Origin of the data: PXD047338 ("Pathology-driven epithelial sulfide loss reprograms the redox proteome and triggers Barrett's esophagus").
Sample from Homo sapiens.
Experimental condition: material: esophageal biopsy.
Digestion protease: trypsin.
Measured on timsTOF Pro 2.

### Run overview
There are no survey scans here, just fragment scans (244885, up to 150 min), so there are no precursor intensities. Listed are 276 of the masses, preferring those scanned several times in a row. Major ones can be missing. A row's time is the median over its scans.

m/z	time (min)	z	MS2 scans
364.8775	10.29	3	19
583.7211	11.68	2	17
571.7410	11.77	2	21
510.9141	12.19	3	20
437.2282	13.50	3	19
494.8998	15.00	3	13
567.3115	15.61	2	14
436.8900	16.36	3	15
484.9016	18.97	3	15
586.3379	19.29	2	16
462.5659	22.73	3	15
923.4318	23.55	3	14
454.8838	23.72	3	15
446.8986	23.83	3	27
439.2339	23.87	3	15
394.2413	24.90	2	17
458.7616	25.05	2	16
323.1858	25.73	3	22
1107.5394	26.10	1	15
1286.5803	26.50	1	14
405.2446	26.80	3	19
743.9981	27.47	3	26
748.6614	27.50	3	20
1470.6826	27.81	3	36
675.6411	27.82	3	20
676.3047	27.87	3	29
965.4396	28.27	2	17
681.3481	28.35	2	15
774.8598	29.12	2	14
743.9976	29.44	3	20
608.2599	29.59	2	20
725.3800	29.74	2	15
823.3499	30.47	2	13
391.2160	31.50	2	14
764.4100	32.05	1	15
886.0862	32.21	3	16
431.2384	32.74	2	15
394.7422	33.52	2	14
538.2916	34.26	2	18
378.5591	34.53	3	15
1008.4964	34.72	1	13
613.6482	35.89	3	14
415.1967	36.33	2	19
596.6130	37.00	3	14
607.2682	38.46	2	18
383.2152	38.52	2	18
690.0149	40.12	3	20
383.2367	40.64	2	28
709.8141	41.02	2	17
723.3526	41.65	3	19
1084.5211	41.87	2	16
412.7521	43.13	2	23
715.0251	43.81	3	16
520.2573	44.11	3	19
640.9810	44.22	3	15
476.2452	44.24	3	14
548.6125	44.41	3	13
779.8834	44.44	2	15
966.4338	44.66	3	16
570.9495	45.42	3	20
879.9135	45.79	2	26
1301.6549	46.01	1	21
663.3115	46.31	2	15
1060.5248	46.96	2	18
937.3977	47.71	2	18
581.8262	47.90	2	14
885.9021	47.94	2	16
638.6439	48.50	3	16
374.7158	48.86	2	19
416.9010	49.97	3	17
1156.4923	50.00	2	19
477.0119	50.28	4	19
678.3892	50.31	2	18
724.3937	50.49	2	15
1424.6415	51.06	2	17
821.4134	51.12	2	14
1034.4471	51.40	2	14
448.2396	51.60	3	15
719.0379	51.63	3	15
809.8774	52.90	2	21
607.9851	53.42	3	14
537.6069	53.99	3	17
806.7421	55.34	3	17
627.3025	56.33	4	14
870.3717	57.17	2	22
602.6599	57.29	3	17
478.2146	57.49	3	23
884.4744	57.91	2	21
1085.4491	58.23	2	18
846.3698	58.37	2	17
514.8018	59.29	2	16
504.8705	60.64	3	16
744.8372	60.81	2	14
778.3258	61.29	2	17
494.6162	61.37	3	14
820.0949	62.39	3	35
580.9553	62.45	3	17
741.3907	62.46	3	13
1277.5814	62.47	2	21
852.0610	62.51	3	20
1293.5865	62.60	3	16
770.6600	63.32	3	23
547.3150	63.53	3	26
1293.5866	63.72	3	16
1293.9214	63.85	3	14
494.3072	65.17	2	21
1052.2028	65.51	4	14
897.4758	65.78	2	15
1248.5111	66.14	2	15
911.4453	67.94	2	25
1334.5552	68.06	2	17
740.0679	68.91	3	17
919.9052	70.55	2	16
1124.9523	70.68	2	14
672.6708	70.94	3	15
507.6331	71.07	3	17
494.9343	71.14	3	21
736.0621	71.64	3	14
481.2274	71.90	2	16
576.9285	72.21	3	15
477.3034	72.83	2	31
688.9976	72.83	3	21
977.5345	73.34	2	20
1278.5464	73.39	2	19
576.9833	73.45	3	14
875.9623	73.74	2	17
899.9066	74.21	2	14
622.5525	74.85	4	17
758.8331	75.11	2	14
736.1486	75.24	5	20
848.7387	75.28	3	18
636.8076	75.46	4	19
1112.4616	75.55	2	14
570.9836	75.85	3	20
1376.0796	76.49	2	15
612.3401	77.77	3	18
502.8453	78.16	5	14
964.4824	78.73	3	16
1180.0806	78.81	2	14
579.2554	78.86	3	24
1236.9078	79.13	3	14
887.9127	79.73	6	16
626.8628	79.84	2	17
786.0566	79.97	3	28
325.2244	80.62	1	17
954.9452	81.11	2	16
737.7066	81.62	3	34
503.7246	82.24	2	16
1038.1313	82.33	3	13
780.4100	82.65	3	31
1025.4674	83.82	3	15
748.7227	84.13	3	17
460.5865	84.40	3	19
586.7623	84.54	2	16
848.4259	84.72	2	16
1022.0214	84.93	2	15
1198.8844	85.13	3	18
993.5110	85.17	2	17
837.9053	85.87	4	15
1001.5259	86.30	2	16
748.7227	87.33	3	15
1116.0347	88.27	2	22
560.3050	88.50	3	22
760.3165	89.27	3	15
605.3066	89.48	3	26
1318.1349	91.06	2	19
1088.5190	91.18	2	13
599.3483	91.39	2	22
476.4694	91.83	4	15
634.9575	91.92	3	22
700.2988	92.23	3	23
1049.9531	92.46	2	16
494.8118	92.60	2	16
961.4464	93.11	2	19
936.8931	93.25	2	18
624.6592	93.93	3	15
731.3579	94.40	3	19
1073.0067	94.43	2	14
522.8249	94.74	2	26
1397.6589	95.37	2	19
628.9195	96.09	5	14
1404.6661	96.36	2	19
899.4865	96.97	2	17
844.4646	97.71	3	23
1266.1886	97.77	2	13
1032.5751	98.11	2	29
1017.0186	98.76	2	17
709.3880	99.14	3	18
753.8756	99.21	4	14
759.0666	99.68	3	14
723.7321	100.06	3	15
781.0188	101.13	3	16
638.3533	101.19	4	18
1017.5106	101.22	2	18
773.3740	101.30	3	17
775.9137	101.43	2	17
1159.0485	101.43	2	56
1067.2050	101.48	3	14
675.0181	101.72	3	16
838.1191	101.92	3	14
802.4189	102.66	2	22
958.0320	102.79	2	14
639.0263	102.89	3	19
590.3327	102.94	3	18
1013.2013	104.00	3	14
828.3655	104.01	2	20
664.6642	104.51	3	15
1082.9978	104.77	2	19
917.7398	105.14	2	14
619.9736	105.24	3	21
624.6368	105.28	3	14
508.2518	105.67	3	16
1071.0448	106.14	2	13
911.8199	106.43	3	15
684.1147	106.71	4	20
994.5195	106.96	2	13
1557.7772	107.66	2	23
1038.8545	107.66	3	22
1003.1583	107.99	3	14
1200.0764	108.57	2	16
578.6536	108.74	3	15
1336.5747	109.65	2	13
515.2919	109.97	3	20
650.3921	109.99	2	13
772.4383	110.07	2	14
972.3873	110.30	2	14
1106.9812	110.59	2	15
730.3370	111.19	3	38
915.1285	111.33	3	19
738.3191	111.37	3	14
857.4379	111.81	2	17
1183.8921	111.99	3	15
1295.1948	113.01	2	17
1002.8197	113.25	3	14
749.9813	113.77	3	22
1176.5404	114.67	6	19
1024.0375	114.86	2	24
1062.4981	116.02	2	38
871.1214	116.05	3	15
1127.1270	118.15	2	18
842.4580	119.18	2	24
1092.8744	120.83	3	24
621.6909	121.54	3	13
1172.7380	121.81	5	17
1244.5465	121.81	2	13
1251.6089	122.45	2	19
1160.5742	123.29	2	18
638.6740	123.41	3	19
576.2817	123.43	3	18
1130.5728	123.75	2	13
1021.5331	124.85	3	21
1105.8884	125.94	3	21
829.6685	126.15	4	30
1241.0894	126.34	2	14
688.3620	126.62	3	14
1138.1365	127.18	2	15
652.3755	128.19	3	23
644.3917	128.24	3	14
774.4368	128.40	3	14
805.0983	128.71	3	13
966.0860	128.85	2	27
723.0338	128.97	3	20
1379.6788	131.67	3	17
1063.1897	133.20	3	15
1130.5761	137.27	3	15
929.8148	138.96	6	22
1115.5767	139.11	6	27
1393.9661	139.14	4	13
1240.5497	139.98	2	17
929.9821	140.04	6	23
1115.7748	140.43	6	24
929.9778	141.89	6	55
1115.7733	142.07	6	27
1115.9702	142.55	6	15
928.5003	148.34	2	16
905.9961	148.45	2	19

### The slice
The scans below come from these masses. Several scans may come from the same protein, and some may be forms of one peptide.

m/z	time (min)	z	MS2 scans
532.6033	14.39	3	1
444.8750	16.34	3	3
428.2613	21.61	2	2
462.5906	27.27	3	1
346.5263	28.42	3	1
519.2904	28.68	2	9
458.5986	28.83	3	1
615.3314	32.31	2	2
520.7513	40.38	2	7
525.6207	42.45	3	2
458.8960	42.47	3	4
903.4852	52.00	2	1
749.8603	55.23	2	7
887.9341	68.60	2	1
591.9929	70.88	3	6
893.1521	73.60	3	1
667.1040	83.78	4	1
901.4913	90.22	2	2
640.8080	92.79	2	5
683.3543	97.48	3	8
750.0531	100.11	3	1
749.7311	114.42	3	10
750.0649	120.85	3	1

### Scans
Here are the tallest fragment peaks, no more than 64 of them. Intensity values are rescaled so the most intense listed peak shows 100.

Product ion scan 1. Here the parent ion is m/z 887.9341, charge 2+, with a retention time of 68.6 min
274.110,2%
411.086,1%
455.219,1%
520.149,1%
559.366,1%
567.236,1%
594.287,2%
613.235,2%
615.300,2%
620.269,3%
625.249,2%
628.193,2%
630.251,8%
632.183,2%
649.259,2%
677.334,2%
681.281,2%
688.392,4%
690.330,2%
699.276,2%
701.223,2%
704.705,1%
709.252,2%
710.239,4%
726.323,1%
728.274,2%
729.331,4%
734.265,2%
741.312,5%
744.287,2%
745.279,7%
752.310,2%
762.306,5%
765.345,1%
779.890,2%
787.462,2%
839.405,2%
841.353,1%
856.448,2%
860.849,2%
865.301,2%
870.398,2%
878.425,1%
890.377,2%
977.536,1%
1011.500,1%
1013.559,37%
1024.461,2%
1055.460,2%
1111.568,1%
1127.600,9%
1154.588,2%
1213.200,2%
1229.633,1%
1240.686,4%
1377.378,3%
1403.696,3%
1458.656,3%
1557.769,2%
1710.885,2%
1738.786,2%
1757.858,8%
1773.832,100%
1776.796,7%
Putative IDs:
* ESGM[Oxidation]NLNPEVEGTLIR (0.90)
What each peak is: y9 1013.559 | y10 1127.600 | b6-H2O 630.251 | b7-NH3 745.279 | b7 762.306 | y6 688.392 | y11 1240.686 | b7-H2O 744.287 | y7 787.462 | y14^2 779.890 | b8-H2O 841.353

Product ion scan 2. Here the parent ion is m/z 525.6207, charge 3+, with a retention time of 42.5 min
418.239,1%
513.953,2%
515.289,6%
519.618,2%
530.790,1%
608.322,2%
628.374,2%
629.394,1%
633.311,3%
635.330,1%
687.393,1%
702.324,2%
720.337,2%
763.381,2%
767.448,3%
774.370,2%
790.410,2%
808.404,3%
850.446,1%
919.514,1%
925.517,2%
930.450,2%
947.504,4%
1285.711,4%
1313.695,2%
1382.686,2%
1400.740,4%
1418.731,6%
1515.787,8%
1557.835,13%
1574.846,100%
Putative IDs:
* RGFSANSARLPGVSR (0.99)
What each peak is: precursor 1574.846 | y5 515.289 | y14 1418.731 | a13 1285.711 | b14 1400.740 | y7-NH3 767.448 | b6 633.311 | y6 628.374 | b13 1313.695 | b7-H2O 702.324 | b9-NH3 930.450 | precursor-H2O^3 519.618 | b7 720.337 | y9-NH3 925.517 | y4 418.239 | b10^2 530.790

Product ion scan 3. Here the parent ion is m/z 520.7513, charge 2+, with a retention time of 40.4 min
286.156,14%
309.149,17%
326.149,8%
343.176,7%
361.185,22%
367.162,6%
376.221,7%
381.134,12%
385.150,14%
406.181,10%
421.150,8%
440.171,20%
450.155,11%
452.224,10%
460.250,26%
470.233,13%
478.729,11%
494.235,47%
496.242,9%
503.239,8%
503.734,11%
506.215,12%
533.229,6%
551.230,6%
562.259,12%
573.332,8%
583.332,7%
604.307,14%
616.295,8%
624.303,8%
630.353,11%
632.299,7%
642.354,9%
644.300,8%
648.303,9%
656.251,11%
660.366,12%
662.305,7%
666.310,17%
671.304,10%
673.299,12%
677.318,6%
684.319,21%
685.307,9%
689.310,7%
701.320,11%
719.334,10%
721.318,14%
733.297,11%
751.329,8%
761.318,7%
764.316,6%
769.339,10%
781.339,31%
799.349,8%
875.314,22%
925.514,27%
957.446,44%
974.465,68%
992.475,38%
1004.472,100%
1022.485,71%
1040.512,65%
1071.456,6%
Putative IDs:
* QLDSIVGER + an aluminium ion in place of three protons (+23.958 Da) (site open) (0.90)
What each peak is: y7-H2O 781.339 | y4 460.250 | y3 361.185 | y6 660.366 | b3 381.134 | b4-H2O 450.155 | b7-H2O 719.334 | y6-H2O 642.354 | y7 799.349 | y5 573.332 | b6-H2O 662.305

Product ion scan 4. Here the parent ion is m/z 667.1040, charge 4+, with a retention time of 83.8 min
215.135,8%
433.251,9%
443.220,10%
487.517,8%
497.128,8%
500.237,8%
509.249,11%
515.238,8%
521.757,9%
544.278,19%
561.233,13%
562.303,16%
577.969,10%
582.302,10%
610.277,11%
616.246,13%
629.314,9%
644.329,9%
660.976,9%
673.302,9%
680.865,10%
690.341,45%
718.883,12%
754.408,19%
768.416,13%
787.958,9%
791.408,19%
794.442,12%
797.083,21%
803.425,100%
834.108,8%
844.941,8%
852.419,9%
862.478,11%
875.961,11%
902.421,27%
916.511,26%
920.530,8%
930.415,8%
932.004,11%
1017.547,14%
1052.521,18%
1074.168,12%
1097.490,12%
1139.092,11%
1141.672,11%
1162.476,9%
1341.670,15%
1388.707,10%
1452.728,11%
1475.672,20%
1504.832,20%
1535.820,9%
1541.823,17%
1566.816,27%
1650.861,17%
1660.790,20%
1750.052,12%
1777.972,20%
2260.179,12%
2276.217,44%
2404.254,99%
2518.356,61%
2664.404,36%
Putative IDs:
* FLEQQNKVLETKW[Trp->Kynurenin]TLLQEQGTK (0.40)
* other (0.60)
What each peak is: y7 803.425 | y21 2518.356 | y6 690.341 | y19 2276.217 | y8 916.511 | y15 1777.972 | y5-H2O 544.278 | y9 1017.547 | y12^2 718.883 | b15^2 932.004

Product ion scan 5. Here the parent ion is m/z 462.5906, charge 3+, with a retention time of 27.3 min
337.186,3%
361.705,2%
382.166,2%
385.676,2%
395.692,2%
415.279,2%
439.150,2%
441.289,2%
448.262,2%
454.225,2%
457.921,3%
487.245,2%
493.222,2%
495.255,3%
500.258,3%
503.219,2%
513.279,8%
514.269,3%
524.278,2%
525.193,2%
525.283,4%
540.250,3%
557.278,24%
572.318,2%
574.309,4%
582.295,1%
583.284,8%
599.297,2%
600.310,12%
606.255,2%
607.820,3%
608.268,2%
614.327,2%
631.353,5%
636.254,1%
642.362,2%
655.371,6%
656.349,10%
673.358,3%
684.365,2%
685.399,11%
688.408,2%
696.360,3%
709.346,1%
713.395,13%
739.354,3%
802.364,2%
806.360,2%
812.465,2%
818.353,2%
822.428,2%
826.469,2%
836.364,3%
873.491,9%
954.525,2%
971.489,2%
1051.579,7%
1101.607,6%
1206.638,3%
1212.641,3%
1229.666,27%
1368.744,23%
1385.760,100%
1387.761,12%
Putative IDs:
* RQLDSIVGERGR (0.99)
What each peak is: precursor 1385.760 | y11 1229.666 | y5-NH3 557.278 | b6 713.395 | b5 600.310 | a6 685.399 | y6-NH3 656.349 | y8 873.491 | b4 513.279 | b5-NH3 583.284 | y10 1101.607 | y6-H2O 655.371 | y5 574.309 | y4-NH3 500.258 | y6^2 337.186 | y11-NH3 1212.641 | b6-NH3 696.360 | a5 572.318 | y9-NH3 971.489 | b7 812.465 | b5-H2O 582.295

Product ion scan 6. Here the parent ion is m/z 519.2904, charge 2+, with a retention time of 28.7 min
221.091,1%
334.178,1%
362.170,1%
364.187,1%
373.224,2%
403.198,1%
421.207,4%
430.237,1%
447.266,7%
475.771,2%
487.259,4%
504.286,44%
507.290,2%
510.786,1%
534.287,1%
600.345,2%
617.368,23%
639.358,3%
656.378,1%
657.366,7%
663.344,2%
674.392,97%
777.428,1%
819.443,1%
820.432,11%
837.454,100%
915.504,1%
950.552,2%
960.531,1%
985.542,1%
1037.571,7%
Putative IDs:
* SLYGLGGSKR (0.99)
What each peak is: y8 837.454 | y7 674.392 | y5 504.286 | y6 617.368 | y8-NH3 820.432 | y7-NH3 657.366 | precursor 1037.571 | y4 447.266 | y5-NH3 487.259 | b4 421.207 | y6-NH3 600.345 | y9 950.552 | y3-NH3 373.224 | y9^2 475.771 | y7-H2O 656.378 | y8-H2O 819.443 | y4-NH3 430.237 | b3 364.187 | b4-H2O 403.198 | b5 534.287 | internal YG 221.091

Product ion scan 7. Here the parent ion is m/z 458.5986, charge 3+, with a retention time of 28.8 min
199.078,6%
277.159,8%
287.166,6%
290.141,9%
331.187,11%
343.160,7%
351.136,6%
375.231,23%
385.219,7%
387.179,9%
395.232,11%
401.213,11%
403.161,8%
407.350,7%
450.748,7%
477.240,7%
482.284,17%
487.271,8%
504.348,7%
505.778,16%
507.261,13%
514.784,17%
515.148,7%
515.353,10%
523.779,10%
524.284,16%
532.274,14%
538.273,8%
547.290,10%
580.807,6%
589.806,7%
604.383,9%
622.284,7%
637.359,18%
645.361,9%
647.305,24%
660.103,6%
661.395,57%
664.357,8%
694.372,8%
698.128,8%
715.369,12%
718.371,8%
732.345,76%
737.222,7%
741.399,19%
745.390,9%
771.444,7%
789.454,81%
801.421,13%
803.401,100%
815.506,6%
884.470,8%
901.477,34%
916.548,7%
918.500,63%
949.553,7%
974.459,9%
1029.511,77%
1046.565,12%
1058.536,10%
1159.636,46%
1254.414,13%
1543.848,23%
Putative IDs:
* TLLQEQGTKTVR (0.99)
What each peak is: y7 789.454 | y8 918.500 | y6 661.395 | y10 1159.636 | y8-NH3 901.477 | y3 375.231 | y9-H2O^2 514.784 | y9 1046.565 | y7^2 395.232 | y9^2 523.779 | y5 604.383 | y7-H2O 771.444 | y8-H2O^2 450.748

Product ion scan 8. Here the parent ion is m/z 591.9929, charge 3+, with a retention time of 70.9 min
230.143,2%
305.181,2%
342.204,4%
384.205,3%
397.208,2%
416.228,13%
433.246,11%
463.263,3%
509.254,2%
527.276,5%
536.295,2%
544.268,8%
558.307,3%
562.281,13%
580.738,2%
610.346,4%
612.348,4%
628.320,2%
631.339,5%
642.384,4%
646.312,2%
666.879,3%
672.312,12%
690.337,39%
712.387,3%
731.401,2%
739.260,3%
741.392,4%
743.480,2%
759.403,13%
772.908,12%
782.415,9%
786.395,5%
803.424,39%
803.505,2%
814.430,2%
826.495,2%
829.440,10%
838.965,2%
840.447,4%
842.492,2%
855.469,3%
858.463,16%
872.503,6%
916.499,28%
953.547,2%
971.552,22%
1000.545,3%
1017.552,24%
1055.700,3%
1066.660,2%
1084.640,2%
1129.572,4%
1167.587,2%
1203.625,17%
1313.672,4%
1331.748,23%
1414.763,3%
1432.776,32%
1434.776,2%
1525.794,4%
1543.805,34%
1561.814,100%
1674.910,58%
Putative IDs:
* VLETKWTLLQEQGTK (0.99)
What each peak is: y13 1561.814 | y14 1674.910 | y6 690.337 | y7 803.424 | y13-H2O 1543.805 | y12 1432.776 | y8 916.499 | y9 1017.552 | y11 1331.748 | b8 971.552 | y10 1203.625 | b7 858.463 | y5 562.281 | internal TKW 416.228 | y13-NH3^2 772.908 | y4 433.246 | y14-NH3^2 829.440 | y5-H2O 544.268 | y7-NH3 786.395 | b3 342.204 | b7-H2O 840.447 | y9-NH3 1000.545 | y12-H2O 1414.763 | b14^2 814.430 | b9 1084.640 | y3 305.181 | b8-H2O 953.547

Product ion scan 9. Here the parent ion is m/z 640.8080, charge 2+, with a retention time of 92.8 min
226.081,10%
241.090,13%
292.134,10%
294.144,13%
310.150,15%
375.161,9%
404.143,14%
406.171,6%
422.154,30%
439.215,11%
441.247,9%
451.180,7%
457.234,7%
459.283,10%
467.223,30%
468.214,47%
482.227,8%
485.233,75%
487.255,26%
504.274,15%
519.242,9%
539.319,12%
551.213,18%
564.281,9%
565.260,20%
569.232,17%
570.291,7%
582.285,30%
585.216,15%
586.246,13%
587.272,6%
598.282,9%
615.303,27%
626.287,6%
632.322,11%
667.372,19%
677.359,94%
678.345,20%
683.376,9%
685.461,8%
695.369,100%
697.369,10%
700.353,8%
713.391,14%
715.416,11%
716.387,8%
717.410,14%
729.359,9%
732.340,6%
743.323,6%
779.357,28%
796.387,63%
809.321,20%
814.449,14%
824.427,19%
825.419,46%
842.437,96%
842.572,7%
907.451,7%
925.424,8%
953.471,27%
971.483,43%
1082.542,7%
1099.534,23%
Putative IDs:
* QNLEPLFEQY (0.99)
What each peak is: b6 695.369 | b7 842.437 | b6-H2O 677.359 | b4 485.233 | y6 796.387 | b7-NH3 825.419 | b8 971.483 | b5 582.285 | y3-NH3 422.154 | b4-H2O 467.223 | y6-NH3 779.357 | b8-H2O 953.471 | internal EPLF 487.255 | b9 1099.534 | b6-NH3 678.345 | b5-NH3 565.260 | b7-H2O 824.427 | a6 667.372 | y4 586.246 | b2-NH3 226.081 | b5-H2O 564.281 | y7 925.424

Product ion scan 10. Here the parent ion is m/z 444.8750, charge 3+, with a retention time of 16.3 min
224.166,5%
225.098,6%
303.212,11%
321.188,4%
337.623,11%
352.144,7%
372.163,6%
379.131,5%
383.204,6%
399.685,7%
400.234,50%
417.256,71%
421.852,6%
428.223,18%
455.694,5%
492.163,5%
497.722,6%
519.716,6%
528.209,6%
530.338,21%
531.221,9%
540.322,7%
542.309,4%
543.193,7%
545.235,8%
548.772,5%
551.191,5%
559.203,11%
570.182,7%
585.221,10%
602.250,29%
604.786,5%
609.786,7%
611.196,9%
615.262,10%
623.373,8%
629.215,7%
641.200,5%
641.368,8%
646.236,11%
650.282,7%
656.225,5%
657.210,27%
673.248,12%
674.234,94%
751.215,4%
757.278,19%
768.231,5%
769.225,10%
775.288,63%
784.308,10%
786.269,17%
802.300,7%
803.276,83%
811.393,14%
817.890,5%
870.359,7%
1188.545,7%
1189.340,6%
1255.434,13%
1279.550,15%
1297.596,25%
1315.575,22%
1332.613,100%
Putative IDs:
* NKYEDEINKR + an aluminium ion in place of three protons (+23.958 Da) (site open) (0.90)
What each peak is: precursor 1332.613 | b6 803.276 | y3 417.256 | y3-NH3 400.234 | y4 530.338 | y2 303.212 | b5 650.282 | y6^2 399.685 | y9^2 609.786 | y7-NH3^2 455.694

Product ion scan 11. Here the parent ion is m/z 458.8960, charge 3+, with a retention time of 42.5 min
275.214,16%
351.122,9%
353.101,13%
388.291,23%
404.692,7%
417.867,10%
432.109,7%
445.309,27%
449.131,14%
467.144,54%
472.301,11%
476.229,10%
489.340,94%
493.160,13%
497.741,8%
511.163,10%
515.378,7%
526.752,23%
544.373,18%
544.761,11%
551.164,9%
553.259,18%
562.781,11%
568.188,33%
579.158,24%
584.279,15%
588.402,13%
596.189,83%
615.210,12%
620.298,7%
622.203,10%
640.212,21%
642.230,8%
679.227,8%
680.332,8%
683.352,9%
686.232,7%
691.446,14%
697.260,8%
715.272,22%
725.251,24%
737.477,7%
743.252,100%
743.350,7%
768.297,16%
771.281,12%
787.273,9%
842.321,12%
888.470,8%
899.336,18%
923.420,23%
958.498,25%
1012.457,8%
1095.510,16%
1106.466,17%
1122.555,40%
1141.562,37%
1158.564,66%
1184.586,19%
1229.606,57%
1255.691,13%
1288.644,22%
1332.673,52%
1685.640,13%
Putative IDs:
* TAAENEFVTLKK with an aluminium ion in place of three protons (+23.958 Da); the site is not settled (0.40)
* other (0.60)
What each peak is: y4 489.340 | y3 388.291 | b6 640.212 | y10-H2O 1184.586 | y5 588.402 | y4-NH3 472.301 | b6-H2O 622.203 | b7 787.273 | y7 888.470

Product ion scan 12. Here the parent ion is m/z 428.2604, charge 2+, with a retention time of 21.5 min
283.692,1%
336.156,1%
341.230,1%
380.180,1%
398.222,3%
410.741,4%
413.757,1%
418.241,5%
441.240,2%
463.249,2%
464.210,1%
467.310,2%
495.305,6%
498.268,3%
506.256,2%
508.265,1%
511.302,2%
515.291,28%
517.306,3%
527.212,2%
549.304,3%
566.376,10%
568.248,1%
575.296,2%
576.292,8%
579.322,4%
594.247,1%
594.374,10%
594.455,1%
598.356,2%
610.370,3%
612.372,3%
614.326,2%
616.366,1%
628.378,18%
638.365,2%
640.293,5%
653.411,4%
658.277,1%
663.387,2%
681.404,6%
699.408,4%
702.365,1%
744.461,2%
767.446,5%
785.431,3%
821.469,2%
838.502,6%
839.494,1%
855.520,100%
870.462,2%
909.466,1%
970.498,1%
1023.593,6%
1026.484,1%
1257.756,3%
Compared with scan 2, this peptide measures about 719.33 Da lighter. Shared peaks include that scan's y4, y5 and y6. Shifted by that mass: scan 2's b13 to 594.374 (b6 here), b14 to 681.404 (b7 here).
Putative IDs:
* ARLPGVSR (0.99)
What each peak is: precursor 855.520 | y5 515.291 | y6 628.378 | b6 594.374 | a6 566.376 | b7 681.404 | b5 495.305 | y7-NH3 767.446 | y4 418.241 | a7 653.411 | y5-NH3 498.268 | y6-H2O 610.370 | a5 467.310 | b3 341.230

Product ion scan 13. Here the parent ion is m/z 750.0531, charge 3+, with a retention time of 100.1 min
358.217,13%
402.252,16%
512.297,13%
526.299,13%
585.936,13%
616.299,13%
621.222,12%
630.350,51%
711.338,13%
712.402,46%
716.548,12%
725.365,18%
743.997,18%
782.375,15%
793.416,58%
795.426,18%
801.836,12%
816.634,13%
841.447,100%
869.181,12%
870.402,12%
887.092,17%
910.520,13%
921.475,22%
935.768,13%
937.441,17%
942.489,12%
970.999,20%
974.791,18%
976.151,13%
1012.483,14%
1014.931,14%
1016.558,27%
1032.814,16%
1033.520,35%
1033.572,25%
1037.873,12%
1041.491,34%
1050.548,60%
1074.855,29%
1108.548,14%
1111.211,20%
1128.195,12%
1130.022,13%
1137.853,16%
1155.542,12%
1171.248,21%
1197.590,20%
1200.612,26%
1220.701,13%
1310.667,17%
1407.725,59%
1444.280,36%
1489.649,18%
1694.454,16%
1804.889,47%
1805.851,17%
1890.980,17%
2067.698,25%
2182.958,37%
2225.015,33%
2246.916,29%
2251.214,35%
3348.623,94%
Putative IDs:
* TVRQNLEPLFEQYIN[Deamidated]NLR (0.75)
* TVRQNLEPLFEQYINN[Deamidated]LR (0.10)
Same sequence; the site is what is uncertain.
What each peak is, taking the likeliest candidate: b7 841.447 | y11 1407.725 | y6 793.416 | y5 630.350 | b6 712.402 | b9-H2O 1033.572 | y7 921.475 | y9 1197.590 | y10 1310.667 | y3 402.252 | b9^2 526.299

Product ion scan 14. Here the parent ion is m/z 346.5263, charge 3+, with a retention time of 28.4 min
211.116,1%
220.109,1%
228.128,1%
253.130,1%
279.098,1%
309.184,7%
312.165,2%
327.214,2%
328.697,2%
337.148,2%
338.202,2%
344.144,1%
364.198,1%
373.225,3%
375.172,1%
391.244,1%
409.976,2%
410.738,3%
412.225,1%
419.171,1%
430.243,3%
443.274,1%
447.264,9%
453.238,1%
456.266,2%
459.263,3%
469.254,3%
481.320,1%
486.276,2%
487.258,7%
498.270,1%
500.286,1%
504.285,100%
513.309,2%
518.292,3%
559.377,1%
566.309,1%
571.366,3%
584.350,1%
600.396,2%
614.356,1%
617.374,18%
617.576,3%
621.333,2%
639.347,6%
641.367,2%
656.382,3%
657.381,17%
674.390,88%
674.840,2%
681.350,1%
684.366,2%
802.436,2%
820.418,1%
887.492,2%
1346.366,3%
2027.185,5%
The same neutral mass as scan 6, in a different charge state and at about the same time. Recurring here: that scan's y4, y5, y6 and y7.
Putative IDs:
* SLYGLGGSKR (0.90)
What each peak is: y5 504.285 | y7 674.390 | y6 617.374 | y4 447.264 | y5-NH3 487.258 | y6^2 309.184 | y7-H2O 656.382 | y7-H2O^2 328.697 | y5-H2O 486.276 | y8-NH3 820.418

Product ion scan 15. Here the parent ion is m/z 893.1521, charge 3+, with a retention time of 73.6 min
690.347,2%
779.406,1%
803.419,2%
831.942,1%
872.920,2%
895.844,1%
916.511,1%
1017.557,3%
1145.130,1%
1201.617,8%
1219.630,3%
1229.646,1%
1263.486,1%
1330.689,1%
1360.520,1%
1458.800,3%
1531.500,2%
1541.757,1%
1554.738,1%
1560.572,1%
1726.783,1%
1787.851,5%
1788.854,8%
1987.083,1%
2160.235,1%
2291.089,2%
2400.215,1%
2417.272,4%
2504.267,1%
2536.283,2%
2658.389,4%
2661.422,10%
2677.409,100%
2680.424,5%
Putative IDs:
* FLEQQNKVLETKW[Oxidation]TLLQEQGTK (0.40)
* other (0.60)
What each peak is: precursor 2677.409 | y10-H2O 1201.617 | y20 2417.272 | b12 1458.800 | y10 1219.630 | y9 1017.557 | y7 803.419 | y6 690.347 | y8 916.511 | b10 1229.646 | b11 1330.689 | y20-NH3 2400.215

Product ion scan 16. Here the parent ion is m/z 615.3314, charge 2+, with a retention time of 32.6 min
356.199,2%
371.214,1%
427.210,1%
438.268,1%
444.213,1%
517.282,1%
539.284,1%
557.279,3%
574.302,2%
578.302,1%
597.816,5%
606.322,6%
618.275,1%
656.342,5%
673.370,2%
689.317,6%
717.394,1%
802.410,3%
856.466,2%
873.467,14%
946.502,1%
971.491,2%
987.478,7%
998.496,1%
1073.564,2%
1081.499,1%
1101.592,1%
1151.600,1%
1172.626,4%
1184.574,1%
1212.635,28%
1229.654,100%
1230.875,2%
Putative IDs:
* QLDSIVGERGR (0.90)
What each peak is: precursor 1229.654 | precursor-H2O^2 606.322 | y6-NH3 656.342 | y5-NH3 557.279 | y8-NH3 856.466 | y6 673.370 | y5 574.302 | y9-NH3 971.491 | y10 1101.592 | b5-H2O 539.284 | y4 517.282 | y3-NH3 371.214

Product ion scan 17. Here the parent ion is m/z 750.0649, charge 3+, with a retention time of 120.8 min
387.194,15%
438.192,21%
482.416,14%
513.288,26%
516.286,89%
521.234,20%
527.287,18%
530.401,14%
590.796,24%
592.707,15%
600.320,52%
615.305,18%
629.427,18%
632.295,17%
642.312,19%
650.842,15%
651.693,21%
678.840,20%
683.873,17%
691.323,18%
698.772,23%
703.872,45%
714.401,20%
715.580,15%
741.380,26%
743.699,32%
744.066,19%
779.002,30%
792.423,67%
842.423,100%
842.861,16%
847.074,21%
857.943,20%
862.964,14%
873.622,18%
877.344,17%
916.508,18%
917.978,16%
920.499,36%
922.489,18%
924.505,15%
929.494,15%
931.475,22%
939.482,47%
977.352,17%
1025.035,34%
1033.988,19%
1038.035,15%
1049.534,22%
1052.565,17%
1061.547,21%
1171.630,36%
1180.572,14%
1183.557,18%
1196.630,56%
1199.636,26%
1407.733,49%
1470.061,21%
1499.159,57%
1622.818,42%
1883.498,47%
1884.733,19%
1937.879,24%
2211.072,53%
Putative IDs:
* TVRQN[Deamidated]LEPLFEQYINNLR (0.30)
* TVRQ[Deamidated]NLEPLFEQYINNLR (0.10)
* other (0.60)
Same sequence; the site is what is uncertain.
What each peak is, taking the likeliest candidate: b7 842.423 | y4 516.286 | y6 792.423 | b10^2 600.320 | b8 939.482 | y11^2 703.872 | y7 920.499 | b10 1199.636 | y8 1049.534 | b14-H2O^2 857.943 | precursor-H2O^3 744.066 | b9 1052.565

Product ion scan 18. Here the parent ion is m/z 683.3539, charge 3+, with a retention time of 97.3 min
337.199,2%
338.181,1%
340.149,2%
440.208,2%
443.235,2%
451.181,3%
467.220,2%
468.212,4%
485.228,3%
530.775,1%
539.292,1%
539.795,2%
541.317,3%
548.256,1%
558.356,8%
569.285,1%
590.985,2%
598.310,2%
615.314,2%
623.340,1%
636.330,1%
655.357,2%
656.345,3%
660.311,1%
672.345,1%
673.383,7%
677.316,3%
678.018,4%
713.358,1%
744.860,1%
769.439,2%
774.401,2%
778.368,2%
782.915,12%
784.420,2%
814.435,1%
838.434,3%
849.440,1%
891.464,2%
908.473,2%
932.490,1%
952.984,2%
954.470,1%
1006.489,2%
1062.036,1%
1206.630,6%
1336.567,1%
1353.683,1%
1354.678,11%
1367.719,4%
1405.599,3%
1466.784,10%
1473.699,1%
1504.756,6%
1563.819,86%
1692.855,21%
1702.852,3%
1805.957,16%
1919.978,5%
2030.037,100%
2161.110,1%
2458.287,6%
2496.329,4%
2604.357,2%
Against scan 9, this peptide measures about 767.44 Da heavier. The peaks in common include that scan's b4. Moved by the same mass: scan 9's y4 to 1353.683 (y10 here), y6 to 1563.819 (y12 here), y7 to 1692.855 (y13 here).
Putative IDs:
* QNLEPLFEQYIN[Deamidated]NLRR (0.95)
What each peak is: y12 1563.819 | y13 1692.855 | y14 1805.957 | y11 1466.784 | y4 558.356 | y5 673.383 | y9 1206.630 | y15 1919.978 | b4-NH3 468.212 | y13-NH3^2 838.434 | y5-NH3 656.345 | b4 485.228 | y4-NH3 541.317 | y6-NH3 769.439 | b4-H2O 467.220 | internal PLFEQ 615.314 | y7-NH3 932.490 | b3-H2O 338.181 | b12-NH3 1473.699 | y8-NH3^2 530.775 | y8^2 539.292 | y10 1353.683 | b8-NH3 954.470

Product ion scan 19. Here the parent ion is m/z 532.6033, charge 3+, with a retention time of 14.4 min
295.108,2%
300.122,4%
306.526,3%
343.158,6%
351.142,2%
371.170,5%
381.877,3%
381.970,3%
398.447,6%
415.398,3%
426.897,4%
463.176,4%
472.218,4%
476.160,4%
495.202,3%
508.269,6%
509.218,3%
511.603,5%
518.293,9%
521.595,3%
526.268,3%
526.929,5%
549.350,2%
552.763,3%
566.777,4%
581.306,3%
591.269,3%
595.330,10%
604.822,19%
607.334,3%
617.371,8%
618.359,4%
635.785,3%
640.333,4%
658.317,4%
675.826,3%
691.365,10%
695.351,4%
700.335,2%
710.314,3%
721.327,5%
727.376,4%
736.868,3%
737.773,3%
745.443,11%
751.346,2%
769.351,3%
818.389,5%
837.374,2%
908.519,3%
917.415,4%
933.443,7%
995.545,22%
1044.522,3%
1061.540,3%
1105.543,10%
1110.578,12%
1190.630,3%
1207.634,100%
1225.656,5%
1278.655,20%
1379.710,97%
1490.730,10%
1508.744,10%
Putative IDs:
* SETAPDSYKVQDKK (0.99)
What each peak is: y10 1207.634 | y12 1379.710 | y8 995.545 | y11 1278.655 | y9 1110.578 | y6 745.443 | y13-H2O 1490.730 | y13 1508.744 | y4 518.293 | y5 617.371 | internal VQD 343.158 | precursor-NH3^3 526.929 | b3-H2O 300.122 | y7 908.519

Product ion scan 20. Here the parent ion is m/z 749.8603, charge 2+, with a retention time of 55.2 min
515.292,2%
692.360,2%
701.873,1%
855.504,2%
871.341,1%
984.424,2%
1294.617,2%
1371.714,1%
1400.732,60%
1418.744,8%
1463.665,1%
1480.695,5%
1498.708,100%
Putative IDs:
* GFSANS[Phospho]ARLPGVSR (0.45)
* GFS[Phospho]ANSARLPGVSR (0.40)
* other (0.15)
Same sequence; the site is what is uncertain.
What each peak is, taking the likeliest candidate: precursor 1498.708 | b9 984.424 | y12 1294.617 | y8 855.504 | y5 515.292 | b8 871.341

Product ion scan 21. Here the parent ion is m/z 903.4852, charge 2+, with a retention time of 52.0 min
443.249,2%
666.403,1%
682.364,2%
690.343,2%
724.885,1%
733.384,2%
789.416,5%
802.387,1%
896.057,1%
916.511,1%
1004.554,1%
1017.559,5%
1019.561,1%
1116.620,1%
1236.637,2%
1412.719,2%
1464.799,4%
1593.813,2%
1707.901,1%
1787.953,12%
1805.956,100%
Putative IDs:
* VLETKW[Dioxidation]TLLQEQGTK (0.40)
* other (0.60)
What each peak is: precursor 1805.956 | y9 1017.559 | b6 789.416 | y6 690.343 | y13 1593.813 | y11^2 682.364 | b4 443.249 | y8 916.511

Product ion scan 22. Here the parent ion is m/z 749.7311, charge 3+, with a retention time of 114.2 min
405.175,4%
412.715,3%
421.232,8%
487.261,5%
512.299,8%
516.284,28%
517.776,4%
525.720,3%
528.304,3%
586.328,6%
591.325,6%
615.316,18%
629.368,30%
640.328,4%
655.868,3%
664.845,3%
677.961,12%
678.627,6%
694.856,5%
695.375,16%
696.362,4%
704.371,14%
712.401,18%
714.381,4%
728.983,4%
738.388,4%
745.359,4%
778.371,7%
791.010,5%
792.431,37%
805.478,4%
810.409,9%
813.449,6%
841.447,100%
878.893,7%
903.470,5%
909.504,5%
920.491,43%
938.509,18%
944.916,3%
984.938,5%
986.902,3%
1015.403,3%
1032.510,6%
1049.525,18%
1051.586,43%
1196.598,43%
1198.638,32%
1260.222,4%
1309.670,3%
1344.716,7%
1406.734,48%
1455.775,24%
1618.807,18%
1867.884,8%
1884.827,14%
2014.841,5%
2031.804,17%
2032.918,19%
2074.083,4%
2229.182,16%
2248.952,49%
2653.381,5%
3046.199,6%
Putative IDs:
* TVRQNLEPLFEQYINNLR (0.99)
What each peak is: b7 841.447 | y11 1406.734 | y9 1196.598 | y7 920.491 | b9 1051.586 | y6 792.431 | b10 1198.638 | y5 629.368 | y4 516.284 | b12 1455.775 | y8 1049.525 | b8 938.509 | b6 712.401 | b13 1618.807 | b6-NH3 695.375 | b7^2 421.232 | internal PLFEQY 778.371 | b10-NH3^2 591.325 | y8-NH3 1032.510 | a7 813.449 | y7-NH3 903.470 | y11-H2O^2 694.856 | b9-NH3^2 517.776 | internal FEQ 405.175 | b7-NH3^2 412.715 | y10 1309.670

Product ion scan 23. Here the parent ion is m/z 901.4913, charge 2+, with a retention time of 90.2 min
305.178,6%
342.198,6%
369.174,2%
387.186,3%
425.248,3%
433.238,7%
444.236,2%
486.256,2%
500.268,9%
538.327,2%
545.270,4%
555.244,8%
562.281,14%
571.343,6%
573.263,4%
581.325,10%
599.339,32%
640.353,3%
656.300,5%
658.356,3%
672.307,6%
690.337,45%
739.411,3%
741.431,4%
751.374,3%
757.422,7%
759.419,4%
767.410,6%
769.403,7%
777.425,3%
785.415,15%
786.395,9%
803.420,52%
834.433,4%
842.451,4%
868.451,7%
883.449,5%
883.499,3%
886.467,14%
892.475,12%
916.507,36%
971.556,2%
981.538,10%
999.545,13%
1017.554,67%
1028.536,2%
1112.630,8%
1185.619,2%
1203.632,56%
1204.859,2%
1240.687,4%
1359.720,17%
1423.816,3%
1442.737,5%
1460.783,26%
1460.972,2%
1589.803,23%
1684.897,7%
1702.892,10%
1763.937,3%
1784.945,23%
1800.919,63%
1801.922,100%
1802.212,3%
Relative to scan 8, this peptide measures about 28.01 Da heavier. The peaks in common include scan 8's y3, y4, y5, y6, y7, y8, y9 and y10. Shifted by that mass: scan 8's b7 to 886.467, b8 to 999.545, b9 to 1112.630, y13 to 1589.803, y14 to 1702.892.
Putative IDs:
* VLETK[Formyl]WTLLQEQGTK (0.90)
What each peak is: y9 1017.554 | y10 1203.632 | y7 803.420 | y6 690.337 | y8 916.507 | b5 599.339 | y13 1589.803 | y11 1359.720 | b6 785.415 | b7 886.467 | y5 562.281 | b8 999.545 | precursor-H2O^2 892.475 | b8-H2O 981.538 | y14 1702.892 | b5-H2O 581.325 | internal LETK[Formyl] 500.268 | y7-NH3 786.395 | b9 1112.630 | y4 433.238 | b13-NH3^2 769.403 | a6 757.422 | y14-H2O 1684.897 | b7-H2O 868.451 | y3 305.178 | b3 342.198 | a5 571.343 | b6-H2O 767.410 | b10 1240.687 | internal ETK[Formyl]W 573.263 | internal TK[Formyl]WT 545.270 | internal ETK[Formyl] 387.186 | y10-H2O 1185.619 | a8 971.556 | internal ETK[Formyl]-H2O 369.174

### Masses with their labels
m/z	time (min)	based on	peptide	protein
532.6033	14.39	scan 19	SETAPDSYKVQDKK	MAP7
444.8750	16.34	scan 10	NKYEDEINKR and an aluminium ion in place of three protons (+23.958 Da), position not fixed by the fragments	KRT6A (or a close relative), a contaminant
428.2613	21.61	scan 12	ARLPGVSR	KRT6A (or a close relative), a contaminant
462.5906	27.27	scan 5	RQLDSIVGERGR	KRT6A (or a close relative), a contaminant
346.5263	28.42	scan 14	SLYGLGGSKR	KRT6A (or a close relative), a contaminant
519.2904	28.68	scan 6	SLYGLGGSKR	KRT6A (or a close relative), a contaminant
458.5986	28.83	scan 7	TLLQEQGTKTVR	KRT6A (or a close relative), a contaminant
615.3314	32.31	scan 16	QLDSIVGERGR	KRT6A (or a close relative), a contaminant
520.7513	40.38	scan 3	QLDSIVGER with an aluminium ion in place of three protons (+23.958 Da) (unlocalised)	KRT6A (or a close relative), a contaminant
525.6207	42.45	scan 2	RGFSANSARLPGVSR	KRT6A (or a close relative), a contaminant
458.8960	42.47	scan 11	TAAENEFVTLKK with an aluminium ion in place of three protons (+23.958 Da) (unlocalised) (only a guess)	KRT6A (or a close relative), a contaminant, if the peptide is right
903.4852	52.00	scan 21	VLETKW[Dioxidation]TLLQEQGTK (only a guess)	KRT6A (or a close relative), a contaminant, if the peptide is right
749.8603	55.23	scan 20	GFSANS[Phospho]ARLPGVSR (site uncertain)	KRT6A (or a close relative), a contaminant
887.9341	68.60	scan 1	ESGM[Oxidation]NLNPEVEGTLIR	MRRF
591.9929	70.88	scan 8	VLETKWTLLQEQGTK	KRT6A (or a close relative), a contaminant
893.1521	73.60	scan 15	FLEQQNKVLETKW[Oxidation]TLLQEQGTK (only a guess)	KRT6A (or a close relative), a contaminant, if the peptide is right
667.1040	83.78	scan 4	FLEQQNKVLETKW[Trp->Kynurenin]TLLQEQGTK (only a guess)	KRT6A (or a close relative), a contaminant, if the peptide is right
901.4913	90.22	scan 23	VLETK[Formyl]WTLLQEQGTK	KRT6A (or a close relative), a contaminant
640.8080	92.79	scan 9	QNLEPLFEQY	KRT6A (or a close relative), a contaminant
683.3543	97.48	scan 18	QNLEPLFEQYIN[Deamidated]NLRR	KRT6A (or a close relative), a contaminant
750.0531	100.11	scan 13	TVRQNLEPLFEQYIN[Deamidated]NLR (site uncertain)	KRT6A (or a close relative), a contaminant
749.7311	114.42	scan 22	TVRQNLEPLFEQYINNLR	KRT6A (or a close relative), a contaminant
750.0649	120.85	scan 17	TVRQN[Deamidated]LEPLFEQYINNLR (only a guess)	KRT6A (or a close relative), a contaminant, if the peptide is right

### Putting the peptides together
- Scans 2, 3, 5, 6, 7, 8, 9, 10, 12, 13, 14, 16, 18, 20, 22 and 23: 13 peptides of Keratin, type II cytoskeletal 6A (KRT6A, P02538), a common contaminant. These scans cover residues 16-30, 60-69, 190-234 and 251-260 of its 564 residues. 12 of the peptides could also come from a close relative. Scans 4, 11, 15, 17 and 21 may belong here too.